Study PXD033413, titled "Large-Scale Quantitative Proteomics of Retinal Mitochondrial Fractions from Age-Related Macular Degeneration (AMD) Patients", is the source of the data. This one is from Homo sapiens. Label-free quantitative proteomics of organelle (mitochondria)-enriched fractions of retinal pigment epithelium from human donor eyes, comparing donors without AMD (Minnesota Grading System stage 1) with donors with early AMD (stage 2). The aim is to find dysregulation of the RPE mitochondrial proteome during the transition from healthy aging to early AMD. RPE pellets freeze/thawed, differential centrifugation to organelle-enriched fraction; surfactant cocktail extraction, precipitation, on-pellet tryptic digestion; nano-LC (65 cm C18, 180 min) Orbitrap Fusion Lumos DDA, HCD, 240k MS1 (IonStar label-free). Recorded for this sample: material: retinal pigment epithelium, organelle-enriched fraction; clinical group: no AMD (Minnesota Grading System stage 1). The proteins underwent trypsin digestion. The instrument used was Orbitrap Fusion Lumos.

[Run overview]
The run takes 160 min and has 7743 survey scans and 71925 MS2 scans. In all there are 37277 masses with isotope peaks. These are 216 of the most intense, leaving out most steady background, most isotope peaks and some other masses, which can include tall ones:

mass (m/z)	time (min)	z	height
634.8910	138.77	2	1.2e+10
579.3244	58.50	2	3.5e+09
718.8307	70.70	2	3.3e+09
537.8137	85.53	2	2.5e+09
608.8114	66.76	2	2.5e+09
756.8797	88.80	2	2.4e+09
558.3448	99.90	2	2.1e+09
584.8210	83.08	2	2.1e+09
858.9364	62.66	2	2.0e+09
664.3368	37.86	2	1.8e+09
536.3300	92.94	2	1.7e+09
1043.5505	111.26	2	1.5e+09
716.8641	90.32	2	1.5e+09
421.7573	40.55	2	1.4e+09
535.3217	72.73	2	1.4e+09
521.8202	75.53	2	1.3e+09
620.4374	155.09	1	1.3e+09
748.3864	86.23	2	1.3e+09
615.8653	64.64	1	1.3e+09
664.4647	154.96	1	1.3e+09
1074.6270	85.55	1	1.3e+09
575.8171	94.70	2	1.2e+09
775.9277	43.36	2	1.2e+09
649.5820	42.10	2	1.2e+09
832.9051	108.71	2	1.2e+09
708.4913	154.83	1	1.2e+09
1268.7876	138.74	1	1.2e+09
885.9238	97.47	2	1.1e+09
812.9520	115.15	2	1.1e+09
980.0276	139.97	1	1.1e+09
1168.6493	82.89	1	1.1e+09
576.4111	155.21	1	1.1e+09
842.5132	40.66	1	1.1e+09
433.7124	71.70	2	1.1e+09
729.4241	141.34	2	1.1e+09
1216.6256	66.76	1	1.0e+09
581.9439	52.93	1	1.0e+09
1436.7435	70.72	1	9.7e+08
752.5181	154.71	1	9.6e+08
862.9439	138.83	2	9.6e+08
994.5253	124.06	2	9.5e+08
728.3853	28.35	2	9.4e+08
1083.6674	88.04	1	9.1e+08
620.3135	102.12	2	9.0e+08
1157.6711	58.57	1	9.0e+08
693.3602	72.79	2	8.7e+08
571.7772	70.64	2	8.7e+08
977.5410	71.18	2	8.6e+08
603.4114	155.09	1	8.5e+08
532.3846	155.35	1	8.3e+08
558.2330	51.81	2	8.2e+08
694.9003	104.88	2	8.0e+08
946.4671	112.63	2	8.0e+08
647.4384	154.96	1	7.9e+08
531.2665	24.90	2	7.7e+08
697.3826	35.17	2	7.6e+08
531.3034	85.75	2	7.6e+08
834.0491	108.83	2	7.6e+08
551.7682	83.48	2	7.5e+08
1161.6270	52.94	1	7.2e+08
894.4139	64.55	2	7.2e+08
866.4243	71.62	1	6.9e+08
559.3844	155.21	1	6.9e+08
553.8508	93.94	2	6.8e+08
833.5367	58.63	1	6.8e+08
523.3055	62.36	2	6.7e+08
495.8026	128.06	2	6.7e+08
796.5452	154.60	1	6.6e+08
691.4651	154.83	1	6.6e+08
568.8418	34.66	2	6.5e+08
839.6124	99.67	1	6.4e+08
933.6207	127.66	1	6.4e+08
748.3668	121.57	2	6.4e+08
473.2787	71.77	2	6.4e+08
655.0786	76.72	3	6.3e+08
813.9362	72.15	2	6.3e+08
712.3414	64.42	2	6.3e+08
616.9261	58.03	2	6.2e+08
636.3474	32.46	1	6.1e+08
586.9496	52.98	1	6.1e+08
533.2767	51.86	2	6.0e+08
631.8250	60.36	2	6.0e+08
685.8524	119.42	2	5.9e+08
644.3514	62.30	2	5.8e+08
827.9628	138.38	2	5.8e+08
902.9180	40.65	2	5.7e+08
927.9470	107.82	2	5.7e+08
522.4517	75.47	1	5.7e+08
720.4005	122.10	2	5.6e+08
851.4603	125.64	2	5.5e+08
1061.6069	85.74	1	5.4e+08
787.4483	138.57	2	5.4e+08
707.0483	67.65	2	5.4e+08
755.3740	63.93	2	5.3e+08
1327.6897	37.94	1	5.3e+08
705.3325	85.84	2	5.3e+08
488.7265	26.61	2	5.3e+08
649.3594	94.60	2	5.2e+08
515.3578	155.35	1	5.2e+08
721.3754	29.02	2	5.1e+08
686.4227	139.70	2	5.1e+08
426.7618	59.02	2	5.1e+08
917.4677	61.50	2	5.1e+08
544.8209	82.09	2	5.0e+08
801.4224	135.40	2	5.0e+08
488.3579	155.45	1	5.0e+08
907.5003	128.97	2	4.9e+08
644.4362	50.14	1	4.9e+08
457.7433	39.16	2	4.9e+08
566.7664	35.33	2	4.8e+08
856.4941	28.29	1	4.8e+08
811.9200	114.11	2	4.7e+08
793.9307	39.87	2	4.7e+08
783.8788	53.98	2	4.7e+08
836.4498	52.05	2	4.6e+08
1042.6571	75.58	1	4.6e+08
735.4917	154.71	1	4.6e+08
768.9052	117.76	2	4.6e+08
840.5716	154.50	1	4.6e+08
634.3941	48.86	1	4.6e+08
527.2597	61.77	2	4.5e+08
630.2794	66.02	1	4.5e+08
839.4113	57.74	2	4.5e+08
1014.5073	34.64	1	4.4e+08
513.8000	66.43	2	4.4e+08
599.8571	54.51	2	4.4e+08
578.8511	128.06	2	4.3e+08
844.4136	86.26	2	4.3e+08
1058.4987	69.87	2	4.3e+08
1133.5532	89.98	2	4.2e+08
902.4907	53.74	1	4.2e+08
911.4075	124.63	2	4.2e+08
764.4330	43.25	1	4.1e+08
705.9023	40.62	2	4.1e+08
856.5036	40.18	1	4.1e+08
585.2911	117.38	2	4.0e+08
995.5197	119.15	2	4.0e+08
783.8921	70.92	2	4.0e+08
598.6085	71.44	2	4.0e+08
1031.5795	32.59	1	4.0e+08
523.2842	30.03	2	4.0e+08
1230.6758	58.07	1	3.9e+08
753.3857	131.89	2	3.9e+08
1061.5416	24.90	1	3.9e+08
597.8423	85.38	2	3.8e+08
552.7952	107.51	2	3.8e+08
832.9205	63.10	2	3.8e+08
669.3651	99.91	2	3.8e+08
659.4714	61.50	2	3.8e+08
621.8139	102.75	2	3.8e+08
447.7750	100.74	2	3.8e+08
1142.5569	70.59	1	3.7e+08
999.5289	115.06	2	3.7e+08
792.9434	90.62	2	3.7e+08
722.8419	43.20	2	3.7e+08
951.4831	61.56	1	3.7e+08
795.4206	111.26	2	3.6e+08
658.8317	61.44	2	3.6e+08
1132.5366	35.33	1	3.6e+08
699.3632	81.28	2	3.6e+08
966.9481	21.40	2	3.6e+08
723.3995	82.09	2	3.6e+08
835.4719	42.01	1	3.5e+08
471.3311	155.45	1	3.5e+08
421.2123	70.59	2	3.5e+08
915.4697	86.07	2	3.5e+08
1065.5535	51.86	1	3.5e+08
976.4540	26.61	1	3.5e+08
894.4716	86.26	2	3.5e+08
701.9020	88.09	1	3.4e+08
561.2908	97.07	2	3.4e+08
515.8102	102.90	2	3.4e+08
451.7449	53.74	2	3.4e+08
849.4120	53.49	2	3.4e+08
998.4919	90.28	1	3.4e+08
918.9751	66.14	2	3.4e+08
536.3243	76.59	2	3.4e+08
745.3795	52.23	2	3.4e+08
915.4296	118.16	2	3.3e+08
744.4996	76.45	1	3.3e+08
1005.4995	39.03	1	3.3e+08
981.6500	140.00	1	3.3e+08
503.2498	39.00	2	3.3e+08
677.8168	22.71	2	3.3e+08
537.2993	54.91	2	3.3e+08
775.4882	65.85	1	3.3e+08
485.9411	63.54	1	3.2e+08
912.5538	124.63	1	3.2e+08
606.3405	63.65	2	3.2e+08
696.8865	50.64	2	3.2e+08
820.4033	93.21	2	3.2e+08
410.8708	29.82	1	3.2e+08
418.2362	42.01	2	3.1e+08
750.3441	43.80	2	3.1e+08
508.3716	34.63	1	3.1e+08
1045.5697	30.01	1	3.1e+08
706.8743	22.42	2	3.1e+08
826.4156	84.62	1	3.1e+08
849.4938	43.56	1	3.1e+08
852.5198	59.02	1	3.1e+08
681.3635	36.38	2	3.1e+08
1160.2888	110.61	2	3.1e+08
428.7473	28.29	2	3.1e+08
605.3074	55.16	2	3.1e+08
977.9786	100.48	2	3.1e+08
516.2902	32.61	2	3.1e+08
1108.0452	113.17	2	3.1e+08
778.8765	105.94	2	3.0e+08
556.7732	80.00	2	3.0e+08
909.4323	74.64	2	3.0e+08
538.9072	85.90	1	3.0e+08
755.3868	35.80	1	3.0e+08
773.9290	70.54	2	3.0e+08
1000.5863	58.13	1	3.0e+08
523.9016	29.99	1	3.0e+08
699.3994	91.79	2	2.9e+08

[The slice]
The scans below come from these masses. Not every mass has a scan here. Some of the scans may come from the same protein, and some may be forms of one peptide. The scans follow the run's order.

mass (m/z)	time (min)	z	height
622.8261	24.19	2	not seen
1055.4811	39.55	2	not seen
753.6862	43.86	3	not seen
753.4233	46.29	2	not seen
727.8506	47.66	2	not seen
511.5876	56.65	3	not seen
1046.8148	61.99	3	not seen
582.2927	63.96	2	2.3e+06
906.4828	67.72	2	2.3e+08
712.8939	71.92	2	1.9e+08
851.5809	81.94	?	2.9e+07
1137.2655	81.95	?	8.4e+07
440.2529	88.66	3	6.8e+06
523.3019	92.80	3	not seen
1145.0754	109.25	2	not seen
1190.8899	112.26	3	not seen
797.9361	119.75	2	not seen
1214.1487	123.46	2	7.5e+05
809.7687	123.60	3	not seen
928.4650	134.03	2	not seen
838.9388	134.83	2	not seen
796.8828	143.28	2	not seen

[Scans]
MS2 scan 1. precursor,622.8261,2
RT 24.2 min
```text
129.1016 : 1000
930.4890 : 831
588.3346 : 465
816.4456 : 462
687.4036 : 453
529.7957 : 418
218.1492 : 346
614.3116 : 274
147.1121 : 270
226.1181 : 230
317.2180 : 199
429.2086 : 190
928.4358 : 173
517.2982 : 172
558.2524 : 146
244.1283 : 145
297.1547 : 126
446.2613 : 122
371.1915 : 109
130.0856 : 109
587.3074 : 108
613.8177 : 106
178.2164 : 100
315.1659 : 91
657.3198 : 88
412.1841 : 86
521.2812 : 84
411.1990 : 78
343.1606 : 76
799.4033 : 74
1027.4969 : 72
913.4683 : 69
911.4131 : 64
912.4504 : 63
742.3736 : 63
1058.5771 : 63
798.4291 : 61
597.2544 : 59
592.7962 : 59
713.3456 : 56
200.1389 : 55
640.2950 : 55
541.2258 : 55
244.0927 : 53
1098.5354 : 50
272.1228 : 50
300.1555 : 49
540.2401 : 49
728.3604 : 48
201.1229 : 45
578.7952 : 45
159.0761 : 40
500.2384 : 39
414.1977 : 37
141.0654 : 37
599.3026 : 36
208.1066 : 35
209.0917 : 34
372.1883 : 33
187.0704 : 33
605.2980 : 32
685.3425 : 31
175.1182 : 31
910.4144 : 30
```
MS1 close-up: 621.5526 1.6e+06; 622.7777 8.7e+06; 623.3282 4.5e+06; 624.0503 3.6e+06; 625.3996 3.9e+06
Annotated peaks:
ion	m/z
y1 +K	147.11
y2 +A	218.15
y3 +V	317.22
y4 +E	446.26
y5 +A	517.30
y6 +A	588.33
y7 +V	687.40
y8 +E	816.45
y9 +N	930.49
y10 +K	1058.58
y10++	529.80
y11++ +D	587.31
b2 +AD	187.07
b3 +K	315.17
b4 +N	429.21
b5 +E	558.25
b6 +V	657.32
b7 +A	728.36
b9 +AE	928.44
b10 +V	1027.50
b11 +A	1098.54
y1-H2O	129.10
y1-NH3	130.09
y2-H2O	200.14
y2-NH3	201.12
y8-H2O	798.43
y9-NH3	913.47
y10-NH3++	521.28
y11-NH3++	578.80
b3-H2O	297.15
b4-H2O	411.20
b4-NH3	412.18
b5-H2O	540.24
b5-NH3	541.23
b6-NH3	640.30
b9-NH3	911.41
a2	159.08
parent-H2O++	613.82
parent-NH3++	614.31
internal-NE	244.09
internal-DK	244.13
internal-AAE	272.12
internal-EVA	300.16
internal-NEV	343.16
internal-EVAA	371.19
internal-KNE	372.19
internal-NEVA	414.20
Rank 1: ADKNEVAAEVAK [high]
From: Methionine--tRNA ligase, cytoplasmic (MARS1, P56192)

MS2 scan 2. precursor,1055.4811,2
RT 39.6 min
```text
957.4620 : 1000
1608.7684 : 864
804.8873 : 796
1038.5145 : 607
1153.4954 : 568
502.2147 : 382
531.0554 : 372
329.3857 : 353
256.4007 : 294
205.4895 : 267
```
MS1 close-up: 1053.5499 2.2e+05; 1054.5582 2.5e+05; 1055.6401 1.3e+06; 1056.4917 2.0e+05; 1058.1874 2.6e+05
Annotated peaks:
ion	m/z
y8	957.46
y14	1608.77
y14++	804.89
b4	502.21
b10	1153.50
Rank 1: KEDEPPEQAEPEPTEAWK [low]
From: Protein 4.1 (EPB41, P11171), if the peptide is right

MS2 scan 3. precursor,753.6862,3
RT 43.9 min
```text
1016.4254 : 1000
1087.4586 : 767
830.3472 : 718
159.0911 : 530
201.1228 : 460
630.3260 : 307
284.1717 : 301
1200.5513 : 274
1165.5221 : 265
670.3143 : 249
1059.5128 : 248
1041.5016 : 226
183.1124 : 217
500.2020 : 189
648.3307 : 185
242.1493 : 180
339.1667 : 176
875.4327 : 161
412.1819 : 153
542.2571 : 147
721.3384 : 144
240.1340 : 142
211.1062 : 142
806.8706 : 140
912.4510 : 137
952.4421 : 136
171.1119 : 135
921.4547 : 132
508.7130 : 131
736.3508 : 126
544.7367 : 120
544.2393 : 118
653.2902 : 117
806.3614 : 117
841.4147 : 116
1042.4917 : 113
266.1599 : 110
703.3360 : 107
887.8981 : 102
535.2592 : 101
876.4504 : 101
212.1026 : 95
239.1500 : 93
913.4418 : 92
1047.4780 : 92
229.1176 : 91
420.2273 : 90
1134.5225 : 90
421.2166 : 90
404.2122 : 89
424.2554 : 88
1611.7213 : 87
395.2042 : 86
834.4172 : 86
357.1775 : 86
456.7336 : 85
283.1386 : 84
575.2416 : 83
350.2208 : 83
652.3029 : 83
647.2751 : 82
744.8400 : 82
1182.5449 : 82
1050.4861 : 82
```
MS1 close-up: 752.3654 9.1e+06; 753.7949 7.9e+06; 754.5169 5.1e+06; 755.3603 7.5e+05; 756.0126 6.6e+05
Annotated peaks:
ion	m/z
y2 +HK	284.17
y4 +EE	542.26
y5 +Q	670.31
y6 +C[+57.0215]	830.35
y7 +W	1016.43
y7++	508.71
y8 +A	1087.46
y8++	544.24
y9 +L	1200.55
y13	1611.72
y13++	806.36
y14++ +Y	887.90
b2 +EV	229.12
b3 +Q	357.18
b5 +KY	648.33
b9	1059.51
y2-H2O	266.16
y3-H2O	395.20
y5-H2O	652.30
y5-NH3	653.29
y7-NH3++	500.20
y9-H2O	1182.54
b2-H2O	211.11
b3-H2O	339.17
b5-H2O	630.33
b7-H2O	841.41
b7-H2O++	421.22
b8-H2O	912.45
b8-NH3	913.44
b8-H2O++	456.73
b9-H2O	1041.50
b9-NH3	1042.49
a2	201.12
internal-PN	212.10
internal-PNA	283.14
internal-PNAE	412.18
internal-QKY	420.23
Imm-W	159.09
y8++ isotope	544.74
Rank 1: EVQKYPNAELAWC[+57.0215]QEEHK [high]
From: 2-oxoglutarate dehydrogenase complex component E1 (OGDH, Q02218)

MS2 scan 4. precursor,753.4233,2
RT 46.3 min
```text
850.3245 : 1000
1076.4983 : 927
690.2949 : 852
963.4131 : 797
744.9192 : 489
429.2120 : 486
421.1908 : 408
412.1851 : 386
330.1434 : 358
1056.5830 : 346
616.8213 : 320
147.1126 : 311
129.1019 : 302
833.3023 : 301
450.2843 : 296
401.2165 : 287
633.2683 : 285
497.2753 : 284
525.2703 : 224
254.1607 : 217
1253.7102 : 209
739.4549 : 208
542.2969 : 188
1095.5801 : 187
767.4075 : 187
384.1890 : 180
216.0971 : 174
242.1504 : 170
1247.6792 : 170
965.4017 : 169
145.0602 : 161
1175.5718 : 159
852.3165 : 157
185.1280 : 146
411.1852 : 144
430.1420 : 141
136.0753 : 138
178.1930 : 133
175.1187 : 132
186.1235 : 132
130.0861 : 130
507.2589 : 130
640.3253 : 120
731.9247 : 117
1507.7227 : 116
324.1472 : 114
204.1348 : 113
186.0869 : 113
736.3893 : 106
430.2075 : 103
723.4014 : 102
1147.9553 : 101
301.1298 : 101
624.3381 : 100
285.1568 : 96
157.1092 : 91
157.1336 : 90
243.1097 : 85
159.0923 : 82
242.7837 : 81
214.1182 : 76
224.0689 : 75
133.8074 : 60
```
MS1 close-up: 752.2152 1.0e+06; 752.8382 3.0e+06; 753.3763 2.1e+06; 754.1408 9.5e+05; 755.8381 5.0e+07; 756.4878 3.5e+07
Annotated peaks:
ion	m/z
y1 +R	175.12
y3 +KF	450.28
y6 +TTD	767.41
b6	739.45
b9 +TTD	1056.58
y1-H2O	157.11
parent-NH3++	744.92
Rank 1: RQLLLDTTDKFR [fairly high]
From: Spectrin beta chain, non-erythrocytic 2 (SPTBN2, O15020)

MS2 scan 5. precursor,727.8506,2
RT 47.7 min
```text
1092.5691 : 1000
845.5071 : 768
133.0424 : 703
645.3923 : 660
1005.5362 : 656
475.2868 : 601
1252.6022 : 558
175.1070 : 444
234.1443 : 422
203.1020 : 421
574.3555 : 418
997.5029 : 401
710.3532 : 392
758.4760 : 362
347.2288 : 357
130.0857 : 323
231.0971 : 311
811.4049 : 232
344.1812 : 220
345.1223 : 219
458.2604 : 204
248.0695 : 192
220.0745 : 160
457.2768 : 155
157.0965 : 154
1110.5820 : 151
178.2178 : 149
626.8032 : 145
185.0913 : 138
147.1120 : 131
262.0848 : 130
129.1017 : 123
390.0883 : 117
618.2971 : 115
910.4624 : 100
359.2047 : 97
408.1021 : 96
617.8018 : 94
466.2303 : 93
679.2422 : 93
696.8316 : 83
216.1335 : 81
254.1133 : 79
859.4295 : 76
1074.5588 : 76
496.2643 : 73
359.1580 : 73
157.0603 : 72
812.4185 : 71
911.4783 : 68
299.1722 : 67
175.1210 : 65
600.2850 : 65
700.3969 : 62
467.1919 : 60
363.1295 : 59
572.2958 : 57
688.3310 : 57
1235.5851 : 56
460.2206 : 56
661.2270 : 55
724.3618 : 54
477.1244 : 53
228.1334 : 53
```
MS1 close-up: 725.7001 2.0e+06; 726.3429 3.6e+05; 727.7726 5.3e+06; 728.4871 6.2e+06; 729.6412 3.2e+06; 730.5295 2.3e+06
Annotated peaks:
ion	m/z
y1 +K	147.11
y2 +S	234.14
y3 +L	347.23
y4 +Q	475.29
y5 +V	574.36
y6 +A	645.39
y7 +L	758.48
y8 +S	845.51
y9 +C[+57.0215]	1005.54
y10 +S	1092.57
y11 +C[+57.0215]	1252.60
y11++	626.80
b2 +TT	203.10
b3 +C[+57.0215]	363.13
y1-H2O	129.10
y1-NH3	130.09
y2-H2O	216.13
y4-H2O	457.28
y4-NH3	458.26
y10-H2O	1074.56
y11-H2O++	617.80
b2-H2O	185.09
b3-H2O	345.12
a2	175.11
internal-C[+57.0215]S-CO	220.07
internal-VQ	228.13
internal-C[+57.0215]S	248.07
internal-TC[+57.0215]	262.08
internal-AVQ	299.17
internal-C[+57.0215]SC[+57.0215]-H2O	390.09
internal-C[+57.0215]SC[+57.0215]	408.10
Imm-C(cam)	133.04
Rank 1: TTC[+57.0215]SC[+57.0215]SLAVQLSK [high]
From: ATPase GET3 (GET3, O43681)

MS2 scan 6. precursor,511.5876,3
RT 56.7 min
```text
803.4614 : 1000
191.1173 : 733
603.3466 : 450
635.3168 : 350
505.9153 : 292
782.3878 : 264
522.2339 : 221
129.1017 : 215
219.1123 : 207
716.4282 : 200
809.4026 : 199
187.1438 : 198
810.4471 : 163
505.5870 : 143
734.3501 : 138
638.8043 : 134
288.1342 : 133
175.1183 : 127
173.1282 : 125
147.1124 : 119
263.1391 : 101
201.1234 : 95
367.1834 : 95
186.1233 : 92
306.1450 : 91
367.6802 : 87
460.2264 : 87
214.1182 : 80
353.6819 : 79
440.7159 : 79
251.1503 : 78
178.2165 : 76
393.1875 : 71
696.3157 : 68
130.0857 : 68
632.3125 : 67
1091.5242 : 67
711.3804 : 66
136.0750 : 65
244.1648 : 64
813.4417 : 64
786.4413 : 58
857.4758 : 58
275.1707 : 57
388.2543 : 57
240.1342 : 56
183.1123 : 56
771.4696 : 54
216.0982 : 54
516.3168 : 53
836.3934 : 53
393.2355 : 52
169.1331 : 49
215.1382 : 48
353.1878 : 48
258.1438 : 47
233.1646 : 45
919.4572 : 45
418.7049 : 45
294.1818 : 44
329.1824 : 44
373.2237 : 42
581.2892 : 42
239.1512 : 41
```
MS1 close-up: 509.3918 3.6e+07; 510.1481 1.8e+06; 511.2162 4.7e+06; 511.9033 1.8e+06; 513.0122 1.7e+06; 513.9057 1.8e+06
Annotated peaks:
ion	m/z
y1 +R	175.12
y3 +MS	393.19
y4 +E	522.23
y5 +L	635.32
y6 +F	782.39
y7 +H	919.46
y7++	460.23
y9++ +IE	581.29
y10++ +D	638.80
b2-H2O	239.15
b2-NH3	240.13
b6-NH3	734.35
b6-H2O++	367.18
b6-NH3++	367.68
b7-H2O++	440.72
parent-H2O+++	505.59
parent-NH3+++	505.92
Rank 1: QKDIEHFLEMSR [high]
From: Striatin-interacting protein 2 (STRIP2, Q9ULQ0)
Another precursor seems to contribute: AFSISQLQK/2 at m/z 511.29, with y1 147.11, b2 219.11, y2 275.17, b3 306.15, y3 388.25, y4 516.32, y5 603.35, y6 716.43, y7 803.46

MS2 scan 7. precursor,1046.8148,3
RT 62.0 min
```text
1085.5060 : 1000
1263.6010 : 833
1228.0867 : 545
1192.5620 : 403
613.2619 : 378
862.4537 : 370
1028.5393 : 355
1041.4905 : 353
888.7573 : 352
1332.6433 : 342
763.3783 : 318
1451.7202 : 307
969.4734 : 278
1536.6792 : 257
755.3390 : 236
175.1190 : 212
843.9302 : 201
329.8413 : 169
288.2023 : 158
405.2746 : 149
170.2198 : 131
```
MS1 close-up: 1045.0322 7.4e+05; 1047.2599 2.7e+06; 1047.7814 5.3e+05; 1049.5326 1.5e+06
Annotated peaks:
ion	m/z
y1 +R	175.12
y13	1536.68
y19++	1085.51
y21++ +TL	1192.56
y22++ +A	1228.09
y23++ +A	1263.60
b6	613.26
b8 +AA	755.34
b10 +TL	969.47
Rank 1: STESAHAATLPPRGPEPSAQEQMEGMLC[+57.0215]R [low]
From: Spectrin beta chain, non-erythrocytic 2 (SPTBN2, O15020), if the peptide is right

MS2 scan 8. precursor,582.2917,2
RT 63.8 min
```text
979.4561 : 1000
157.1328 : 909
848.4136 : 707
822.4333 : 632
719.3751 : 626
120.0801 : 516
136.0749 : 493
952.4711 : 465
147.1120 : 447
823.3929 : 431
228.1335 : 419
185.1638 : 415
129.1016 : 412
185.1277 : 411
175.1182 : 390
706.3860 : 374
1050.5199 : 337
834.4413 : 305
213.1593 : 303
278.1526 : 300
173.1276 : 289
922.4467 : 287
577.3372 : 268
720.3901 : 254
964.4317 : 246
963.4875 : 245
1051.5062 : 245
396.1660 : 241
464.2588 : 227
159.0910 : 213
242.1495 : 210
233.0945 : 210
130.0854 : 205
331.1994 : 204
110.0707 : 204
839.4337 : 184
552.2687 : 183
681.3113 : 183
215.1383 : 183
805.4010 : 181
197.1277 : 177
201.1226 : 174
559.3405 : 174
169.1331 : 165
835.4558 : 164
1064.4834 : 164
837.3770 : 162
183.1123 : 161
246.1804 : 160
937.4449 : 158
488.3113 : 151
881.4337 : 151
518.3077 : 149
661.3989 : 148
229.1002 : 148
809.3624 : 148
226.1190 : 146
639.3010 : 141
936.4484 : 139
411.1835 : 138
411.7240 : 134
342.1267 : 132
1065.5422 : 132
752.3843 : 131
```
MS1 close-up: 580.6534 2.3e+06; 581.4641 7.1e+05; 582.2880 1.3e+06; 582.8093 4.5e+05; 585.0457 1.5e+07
Annotated peaks:
ion	m/z
y1 +K	147.11
y2 +V	246.18
y4 +LE	488.31
y5 +A	559.34
y6 +C[+57.0215]	719.38
y7 +E	848.41
y8 +M	979.46
b2 +AL	185.13
y1-H2O	129.10
y1-NH3	130.09
a2	157.13
Rank 1: ALMEC[+57.0215]ALEVK [high]
From: Adenomatous polyposis coli protein (APC, P25054)

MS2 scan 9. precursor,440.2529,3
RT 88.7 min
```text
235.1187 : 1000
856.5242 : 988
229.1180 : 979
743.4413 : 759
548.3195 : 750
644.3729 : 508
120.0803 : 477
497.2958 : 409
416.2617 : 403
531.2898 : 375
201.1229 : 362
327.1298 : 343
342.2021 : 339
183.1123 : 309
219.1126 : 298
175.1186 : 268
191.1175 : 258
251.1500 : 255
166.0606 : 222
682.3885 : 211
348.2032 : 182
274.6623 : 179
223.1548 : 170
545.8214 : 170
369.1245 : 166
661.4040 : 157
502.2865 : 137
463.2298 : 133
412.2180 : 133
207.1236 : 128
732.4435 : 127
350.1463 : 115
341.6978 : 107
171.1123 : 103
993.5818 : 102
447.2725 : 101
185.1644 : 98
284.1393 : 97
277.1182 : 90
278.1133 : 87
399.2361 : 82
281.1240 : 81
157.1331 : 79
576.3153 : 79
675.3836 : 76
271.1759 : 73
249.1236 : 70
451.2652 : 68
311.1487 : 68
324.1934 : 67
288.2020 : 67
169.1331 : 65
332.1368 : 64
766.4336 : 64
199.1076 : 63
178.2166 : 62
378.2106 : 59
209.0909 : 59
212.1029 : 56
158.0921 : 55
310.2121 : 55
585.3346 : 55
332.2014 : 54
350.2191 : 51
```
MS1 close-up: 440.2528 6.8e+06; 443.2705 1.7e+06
Annotated peaks:
ion	m/z
y1 +R	175.12
y2 +L	288.20
y3 +Q	416.26
y4 +D	531.29
y5 +L	644.37
y6 +V	743.44
y7 +L	856.52
y8 +H	993.58
y8++	497.30
y9++ +P	545.82
b2 +LD	229.12
b4 +PH	463.23
b5 +L	576.32
b6 +V	675.38
y1-NH3	158.09
y2-NH3	271.18
y3-NH3	399.24
a2	201.12
a5	548.32
internal-PH-CO	207.12
internal-HL-CO	223.15
internal-PH	235.12
internal-HL	251.15
internal-PHL	348.20
internal-DPH	350.15
internal-HLV	350.22
internal-PHLV	447.27
Rank 1: LDPHLVLDQLR [high]
From: Myosin-9 (MYH9, P35579) (or a close relative)

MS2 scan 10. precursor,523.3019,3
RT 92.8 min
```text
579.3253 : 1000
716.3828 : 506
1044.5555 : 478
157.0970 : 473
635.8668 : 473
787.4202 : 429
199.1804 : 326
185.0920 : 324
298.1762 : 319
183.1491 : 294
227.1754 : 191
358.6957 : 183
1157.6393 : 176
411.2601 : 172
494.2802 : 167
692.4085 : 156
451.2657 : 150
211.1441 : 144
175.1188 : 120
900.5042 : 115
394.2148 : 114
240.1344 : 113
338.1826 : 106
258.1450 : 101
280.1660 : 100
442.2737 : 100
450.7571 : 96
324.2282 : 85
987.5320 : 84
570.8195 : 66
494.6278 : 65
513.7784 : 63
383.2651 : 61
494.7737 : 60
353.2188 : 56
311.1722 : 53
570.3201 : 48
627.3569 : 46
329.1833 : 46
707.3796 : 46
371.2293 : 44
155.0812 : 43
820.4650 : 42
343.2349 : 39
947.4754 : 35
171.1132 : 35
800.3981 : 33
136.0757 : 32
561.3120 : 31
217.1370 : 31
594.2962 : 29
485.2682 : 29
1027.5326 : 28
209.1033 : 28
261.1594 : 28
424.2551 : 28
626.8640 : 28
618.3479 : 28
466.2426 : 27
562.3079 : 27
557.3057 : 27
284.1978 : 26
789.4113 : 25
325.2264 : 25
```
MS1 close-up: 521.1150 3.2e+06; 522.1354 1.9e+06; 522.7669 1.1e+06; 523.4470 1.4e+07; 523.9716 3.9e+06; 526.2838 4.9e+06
Annotated peaks:
ion	m/z
y1 +R	175.12
y2 +Y	338.18
y3 +I	451.27
y4 +Q	579.33
y5 +H	716.38
y5++	358.70
y6 +A	787.42
y6++	394.21
y7 +L	900.50
y7++	450.76
y8 +S	987.53
y9 +G	1044.56
y10 +L	1157.64
y11++ +L	635.87
y12++ +I	692.41
b2 +SP	185.09
b3 +I	298.18
b4 +L	411.26
y4-H2O	561.31
y8-H2O++	485.27
y9-NH3	1027.53
y9-H2O++	513.78
y10-H2O++	570.32
y11-H2O++	626.86
y11-NH3++	627.36
b3-H2O	280.17
a2	157.10
a4	383.27
internal-LG	171.11
internal-PI-CO	183.15
internal-IL-CO	199.18
internal-AH	209.10
internal-PI	211.14
internal-IL	227.18
internal-LGS-H2O	240.13
internal-LGS	258.15
internal-LLG	284.20
internal-PIL	324.23
internal-GSLA	329.18
internal-LLGS	371.23
Imm-Y	136.08
y10-H2O++ isotope	570.82
Rank 1: SPILLGSLAHQIYR [high]
From: 3-hydroxyisobutyrate dehydrogenase, mitochondrial (HIBADH, P31937)

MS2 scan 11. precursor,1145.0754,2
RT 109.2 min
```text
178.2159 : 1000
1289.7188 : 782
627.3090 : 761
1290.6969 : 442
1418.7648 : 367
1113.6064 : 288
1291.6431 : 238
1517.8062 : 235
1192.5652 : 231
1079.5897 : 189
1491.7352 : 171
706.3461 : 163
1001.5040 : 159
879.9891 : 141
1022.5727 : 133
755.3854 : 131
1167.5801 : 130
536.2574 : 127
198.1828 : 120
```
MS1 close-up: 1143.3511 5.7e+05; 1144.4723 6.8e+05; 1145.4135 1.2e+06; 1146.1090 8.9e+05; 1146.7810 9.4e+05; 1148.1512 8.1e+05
Annotated peaks:
ion	m/z
y11	1192.57
b5	627.31
b11	1290.70
b12 +Q	1418.76
b9-NH3	1079.59
Rank 1: HHHSKLLRSPPQMEGPDHGK isolated at M+1 [very low]
From: Nicotinamide/nicotinic acid mononucleotide adenylyltransferase 3 (NMNAT3, Q96T66), if the peptide is right

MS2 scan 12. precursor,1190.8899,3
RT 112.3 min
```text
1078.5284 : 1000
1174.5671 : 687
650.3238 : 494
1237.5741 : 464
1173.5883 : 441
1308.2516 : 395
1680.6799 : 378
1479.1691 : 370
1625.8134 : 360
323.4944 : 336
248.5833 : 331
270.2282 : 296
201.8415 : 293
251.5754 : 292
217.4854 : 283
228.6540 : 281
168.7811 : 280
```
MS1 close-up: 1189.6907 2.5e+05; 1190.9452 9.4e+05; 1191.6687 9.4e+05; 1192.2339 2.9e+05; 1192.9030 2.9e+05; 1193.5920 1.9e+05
Annotated peaks: -
Rank 1: unidentified

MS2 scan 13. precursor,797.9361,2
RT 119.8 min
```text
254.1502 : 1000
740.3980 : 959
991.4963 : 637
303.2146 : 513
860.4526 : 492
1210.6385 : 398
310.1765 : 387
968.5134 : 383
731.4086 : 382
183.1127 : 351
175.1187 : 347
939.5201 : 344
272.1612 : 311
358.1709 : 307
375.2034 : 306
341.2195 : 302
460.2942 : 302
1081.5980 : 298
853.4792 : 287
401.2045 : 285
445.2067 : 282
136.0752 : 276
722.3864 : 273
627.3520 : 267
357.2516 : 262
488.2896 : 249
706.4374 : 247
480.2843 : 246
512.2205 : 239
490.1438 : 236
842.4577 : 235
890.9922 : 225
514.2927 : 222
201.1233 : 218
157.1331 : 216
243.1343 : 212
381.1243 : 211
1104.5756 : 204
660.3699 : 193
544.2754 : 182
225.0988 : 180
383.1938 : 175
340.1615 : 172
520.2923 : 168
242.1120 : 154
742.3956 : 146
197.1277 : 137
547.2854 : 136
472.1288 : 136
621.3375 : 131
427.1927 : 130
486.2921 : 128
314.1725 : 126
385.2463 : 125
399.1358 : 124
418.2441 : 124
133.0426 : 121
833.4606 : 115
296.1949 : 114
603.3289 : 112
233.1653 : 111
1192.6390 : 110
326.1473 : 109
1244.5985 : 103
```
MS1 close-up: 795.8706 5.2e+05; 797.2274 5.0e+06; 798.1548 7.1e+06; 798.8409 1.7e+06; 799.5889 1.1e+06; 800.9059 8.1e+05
Annotated peaks:
ion	m/z
y3 +HTT	358.17
y4 +S	445.21
y5 +V	544.28
y7 +PV	740.40
y8 +I	853.48
y9 +D	968.51
y10 +I	1081.60
y11 +E	1210.64
b2 +LS	201.12
b3 +A	272.16
b4 +I	385.25
b5 +E	514.29
b7 +ID	742.40
y3-H2O	340.16
y4-H2O	427.19
y7-H2O	722.39
y8-H2O++	418.24
y11-H2O	1192.64
b2-H2O	183.11
b3-H2O	254.15
a4	357.25
a5	486.29
internal-AIE	314.17
internal-SHT	326.15
internal-SAIE	401.20
internal-PVVSH	520.29
internal-PVVSHT	621.34
Rank 1: LSAIEIDIPVVSHTT [high]
From: Claudin-12 (CLDN12, P56749)

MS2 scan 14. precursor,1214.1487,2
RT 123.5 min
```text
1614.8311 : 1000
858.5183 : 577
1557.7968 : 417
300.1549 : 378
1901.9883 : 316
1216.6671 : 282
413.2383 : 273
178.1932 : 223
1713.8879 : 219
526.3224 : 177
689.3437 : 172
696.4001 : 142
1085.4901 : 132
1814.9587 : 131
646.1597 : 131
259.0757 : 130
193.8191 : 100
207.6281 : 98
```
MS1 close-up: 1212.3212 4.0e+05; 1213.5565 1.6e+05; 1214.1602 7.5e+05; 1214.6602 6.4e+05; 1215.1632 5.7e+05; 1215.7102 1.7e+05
Annotated peaks:
ion	m/z
y7	858.52
y10 +C[+57.0215]VV	1216.67
y13 +PED	1557.80
y14 +G	1614.83
y15 +V	1713.89
y16 +T	1814.96
y17 +S	1901.99
b3 +AEV	300.15
b4 +L	413.24
b5 +I	526.32
b7-H2O	696.40
Rank 1: AEVLISTVGPEDC[+57.0215]VVPFLTRPK [fairly high]
From: Methionine--tRNA ligase, cytoplasmic (MARS1, P56192)

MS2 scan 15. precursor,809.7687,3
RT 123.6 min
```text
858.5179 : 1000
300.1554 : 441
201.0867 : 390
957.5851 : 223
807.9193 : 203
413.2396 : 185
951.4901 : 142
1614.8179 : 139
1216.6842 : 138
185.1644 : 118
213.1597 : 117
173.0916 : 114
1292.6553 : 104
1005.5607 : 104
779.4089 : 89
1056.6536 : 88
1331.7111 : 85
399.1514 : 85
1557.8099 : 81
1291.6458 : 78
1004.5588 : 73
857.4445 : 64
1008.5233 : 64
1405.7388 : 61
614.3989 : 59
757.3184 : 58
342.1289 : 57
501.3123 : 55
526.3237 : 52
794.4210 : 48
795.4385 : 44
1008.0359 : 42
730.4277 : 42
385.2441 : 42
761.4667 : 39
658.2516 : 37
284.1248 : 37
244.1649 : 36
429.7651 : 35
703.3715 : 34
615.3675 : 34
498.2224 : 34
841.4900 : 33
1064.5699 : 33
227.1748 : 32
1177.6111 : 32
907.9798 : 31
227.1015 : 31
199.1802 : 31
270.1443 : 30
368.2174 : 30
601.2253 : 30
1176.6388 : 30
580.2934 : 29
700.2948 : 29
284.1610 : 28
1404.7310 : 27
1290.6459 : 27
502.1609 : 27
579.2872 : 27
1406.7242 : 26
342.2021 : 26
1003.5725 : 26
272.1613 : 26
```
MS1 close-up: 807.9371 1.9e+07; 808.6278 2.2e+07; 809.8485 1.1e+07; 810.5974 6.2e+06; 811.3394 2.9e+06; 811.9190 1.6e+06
Same neutral mass as scan 14, in a different charge state and at about the same time. Recurring here: that scan's b3, b4, b5, y7, y10, y13 and y14.
Annotated peaks:
ion	m/z
y2 +PK	244.16
y4 +TR	501.31
y5 +L	614.40
y6 +F	761.47
y7 +P	858.52
y7++	429.77
y8 +V	957.59
y9 +V	1056.65
y10 +C[+57.0215]	1216.68
y11 +D	1331.71
y13 +PE	1557.81
y13++	779.41
y14 +G	1614.82
y14++	807.92
y15++ +V	857.44
y16++ +T	907.98
y17++ +S	951.49
y18++ +I	1008.04
y19++ +L	1064.57
b2 +AE	201.09
b3 +V	300.16
b4 +L	413.24
b5 +I	526.32
y7-NH3	841.49
a2	173.09
a3	272.16
a4	385.24
internal-VL-CO	185.16
internal-LI-CO	199.18
internal-VL	213.16
internal-PE	227.10
internal-LI	227.17
internal-GPE	284.12
internal-PED	342.13
internal-EVL	342.20
internal-GPED	399.15
internal-PEDC[+57.0215]	502.16
internal-PEDC[+57.0215]V	601.23
internal-PEDC[+57.0215]VV	700.29
Rank 1: AEVLISTVGPEDC[+57.0215]VVPFLTRPK [high]
From: Methionine--tRNA ligase, cytoplasmic (MARS1, P56192)

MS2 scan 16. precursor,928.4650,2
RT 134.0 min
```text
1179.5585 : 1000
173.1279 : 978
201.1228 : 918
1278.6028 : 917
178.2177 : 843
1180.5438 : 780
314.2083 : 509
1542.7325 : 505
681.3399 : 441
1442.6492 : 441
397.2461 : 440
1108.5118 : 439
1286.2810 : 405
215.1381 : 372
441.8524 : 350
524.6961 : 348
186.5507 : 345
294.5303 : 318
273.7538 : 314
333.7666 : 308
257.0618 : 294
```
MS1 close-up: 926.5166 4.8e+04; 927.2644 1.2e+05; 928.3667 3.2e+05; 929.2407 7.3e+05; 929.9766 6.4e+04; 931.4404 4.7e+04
Annotated peaks:
ion	m/z
y5	681.34
y8 +TYY	1108.51
y9 +A	1179.56
y10 +V	1278.60
y12 +TY	1542.73
b2 +SI	201.12
b3 +I	314.21
b4-H2O	397.25
a2	173.13
internal-IT	215.14
Rank 1: SIITYVATYYHYFSK [fairly high]
From: Spectrin beta chain, non-erythrocytic 2 (SPTBN2, O15020)

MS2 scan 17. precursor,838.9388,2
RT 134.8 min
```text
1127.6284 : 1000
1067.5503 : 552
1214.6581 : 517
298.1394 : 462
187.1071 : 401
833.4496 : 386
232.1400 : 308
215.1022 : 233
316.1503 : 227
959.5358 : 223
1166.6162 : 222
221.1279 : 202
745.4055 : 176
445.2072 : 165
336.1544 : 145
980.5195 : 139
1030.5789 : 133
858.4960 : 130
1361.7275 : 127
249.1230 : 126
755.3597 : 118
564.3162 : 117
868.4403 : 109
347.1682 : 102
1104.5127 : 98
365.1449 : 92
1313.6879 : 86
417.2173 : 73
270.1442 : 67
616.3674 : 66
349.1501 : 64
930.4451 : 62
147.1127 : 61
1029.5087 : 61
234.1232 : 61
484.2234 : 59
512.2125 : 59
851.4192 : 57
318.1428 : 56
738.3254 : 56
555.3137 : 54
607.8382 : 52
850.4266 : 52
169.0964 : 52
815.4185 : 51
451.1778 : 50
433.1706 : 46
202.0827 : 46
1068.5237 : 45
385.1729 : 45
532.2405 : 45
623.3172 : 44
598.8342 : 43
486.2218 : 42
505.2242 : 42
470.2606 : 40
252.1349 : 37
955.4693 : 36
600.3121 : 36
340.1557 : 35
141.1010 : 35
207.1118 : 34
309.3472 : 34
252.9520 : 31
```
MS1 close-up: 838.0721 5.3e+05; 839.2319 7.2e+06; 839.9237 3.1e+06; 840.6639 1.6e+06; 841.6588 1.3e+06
Annotated peaks:
ion	m/z
y1 +K	147.11
y5	616.37
y6 +E	745.41
y7 +I	858.50
y8 +T	959.54
y9 +A	1030.58
y10 +P	1127.63
y10++	564.32
y11 +S	1214.66
y11++	607.84
y12 +F	1361.73
b2 +DV	215.10
b3 +T	316.15
y10-H2O++	555.31
y11-H2O++	598.83
b3-H2O	298.14
b4-H2O	445.21
b5-H2O	532.24
a2	187.11
internal-PA-CO	141.10
internal-PA	169.10
internal-TF-CO	221.13
internal-TF	249.12
internal-PAT-H2O	252.13
internal-PAT	270.14
internal-TFS-H2O	318.14
internal-TFS	336.15
internal-NELI	470.26
internal-IENE	486.22
Rank 1: DVTFSPATIENELIK [high]
From: Mesencephalic astrocyte-derived neurotrophic factor (MANF, P55145)

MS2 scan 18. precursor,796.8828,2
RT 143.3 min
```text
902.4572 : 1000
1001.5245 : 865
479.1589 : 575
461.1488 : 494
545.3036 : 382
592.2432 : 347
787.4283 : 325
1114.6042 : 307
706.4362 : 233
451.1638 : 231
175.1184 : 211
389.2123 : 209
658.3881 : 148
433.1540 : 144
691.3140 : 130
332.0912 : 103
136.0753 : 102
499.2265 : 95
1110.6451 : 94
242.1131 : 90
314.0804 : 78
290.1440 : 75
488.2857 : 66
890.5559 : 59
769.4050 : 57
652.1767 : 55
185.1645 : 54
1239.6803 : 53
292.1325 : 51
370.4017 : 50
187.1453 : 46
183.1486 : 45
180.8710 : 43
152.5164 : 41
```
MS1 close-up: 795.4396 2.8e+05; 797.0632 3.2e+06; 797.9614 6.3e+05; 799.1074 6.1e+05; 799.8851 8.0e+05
Annotated peaks:
ion	m/z
y1 +R	175.12
y2 +D	290.14
y3 +V	389.21
y4 +V	488.29
y5 +G	545.30
y6 +L	658.39
y7 +E	787.43
y8 +D	902.46
y9 +V	1001.52
y10 +L	1114.60
b3 +C[+39.9949]TS	332.09
b4 +F	479.16
b5 +L	592.24
b6 +V	691.31
b3-H2O	314.08
b4-H2O	461.15
a4	451.16
Rank 1: C[+39.9949]TSFLVDELGVVDR [medium]
From: Mitofusin-2 (MFN2, O95140), if the peptide is right

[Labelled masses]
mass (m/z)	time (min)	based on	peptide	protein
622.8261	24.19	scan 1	ADKNEVAAEVAK	MARS1
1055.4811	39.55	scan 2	KEDEPPEQAEPEPTEAWK (uncertain)	EPB41, if the peptide is right
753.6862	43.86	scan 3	EVQKYPNAELAWC[+57.0215]QEEHK	OGDH
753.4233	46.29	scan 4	RQLLLDTTDKFR	SPTBN2
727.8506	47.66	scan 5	TTC[+57.0215]SC[+57.0215]SLAVQLSK	GET3
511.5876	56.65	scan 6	QKDIEHFLEMSR	STRIP2
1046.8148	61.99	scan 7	STESAHAATLPPRGPEPSAQEQMEGMLC[+57.0215]R (uncertain)	SPTBN2, if the peptide is right
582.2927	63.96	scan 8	ALMEC[+57.0215]ALEVK	APC
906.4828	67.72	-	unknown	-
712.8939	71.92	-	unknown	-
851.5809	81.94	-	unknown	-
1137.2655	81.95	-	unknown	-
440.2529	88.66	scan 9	LDPHLVLDQLR	MYH9 (or a close relative)
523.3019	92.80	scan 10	SPILLGSLAHQIYR	HIBADH
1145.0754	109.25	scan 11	HHHSKLLRSPPQMEGPDHGK isolated at M+1 (only a guess)	NMNAT3, if the peptide is right
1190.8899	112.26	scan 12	unknown	-
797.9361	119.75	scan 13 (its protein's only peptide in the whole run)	LSAIEIDIPVVSHTT	CLDN12 (rests on one peptide)
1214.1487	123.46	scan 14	AEVLISTVGPEDC[+57.0215]VVPFLTRPK	MARS1
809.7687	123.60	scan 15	AEVLISTVGPEDC[+57.0215]VVPFLTRPK	MARS1
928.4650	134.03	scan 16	SIITYVATYYHYFSK	SPTBN2
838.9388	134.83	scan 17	DVTFSPATIENELIK	MANF
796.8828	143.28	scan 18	C[+39.9949]TSFLVDELGVVDR (uncertain)	MFN2, if the peptide is right

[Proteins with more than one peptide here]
- Scans 1, 14 and 15: 2 peptides of Methionine--tRNA ligase, cytoplasmic (MARS1, P56192). These scans cover residues 26-47 and 864-875 of its 900 residues.
- Scans 4 and 16: 2 peptides of Spectrin beta chain, non-erythrocytic 2 (SPTBN2, O15020). These scans cover residues 268-282 and 1900-1911 of its 2390 residues. Scan 7 may belong here too.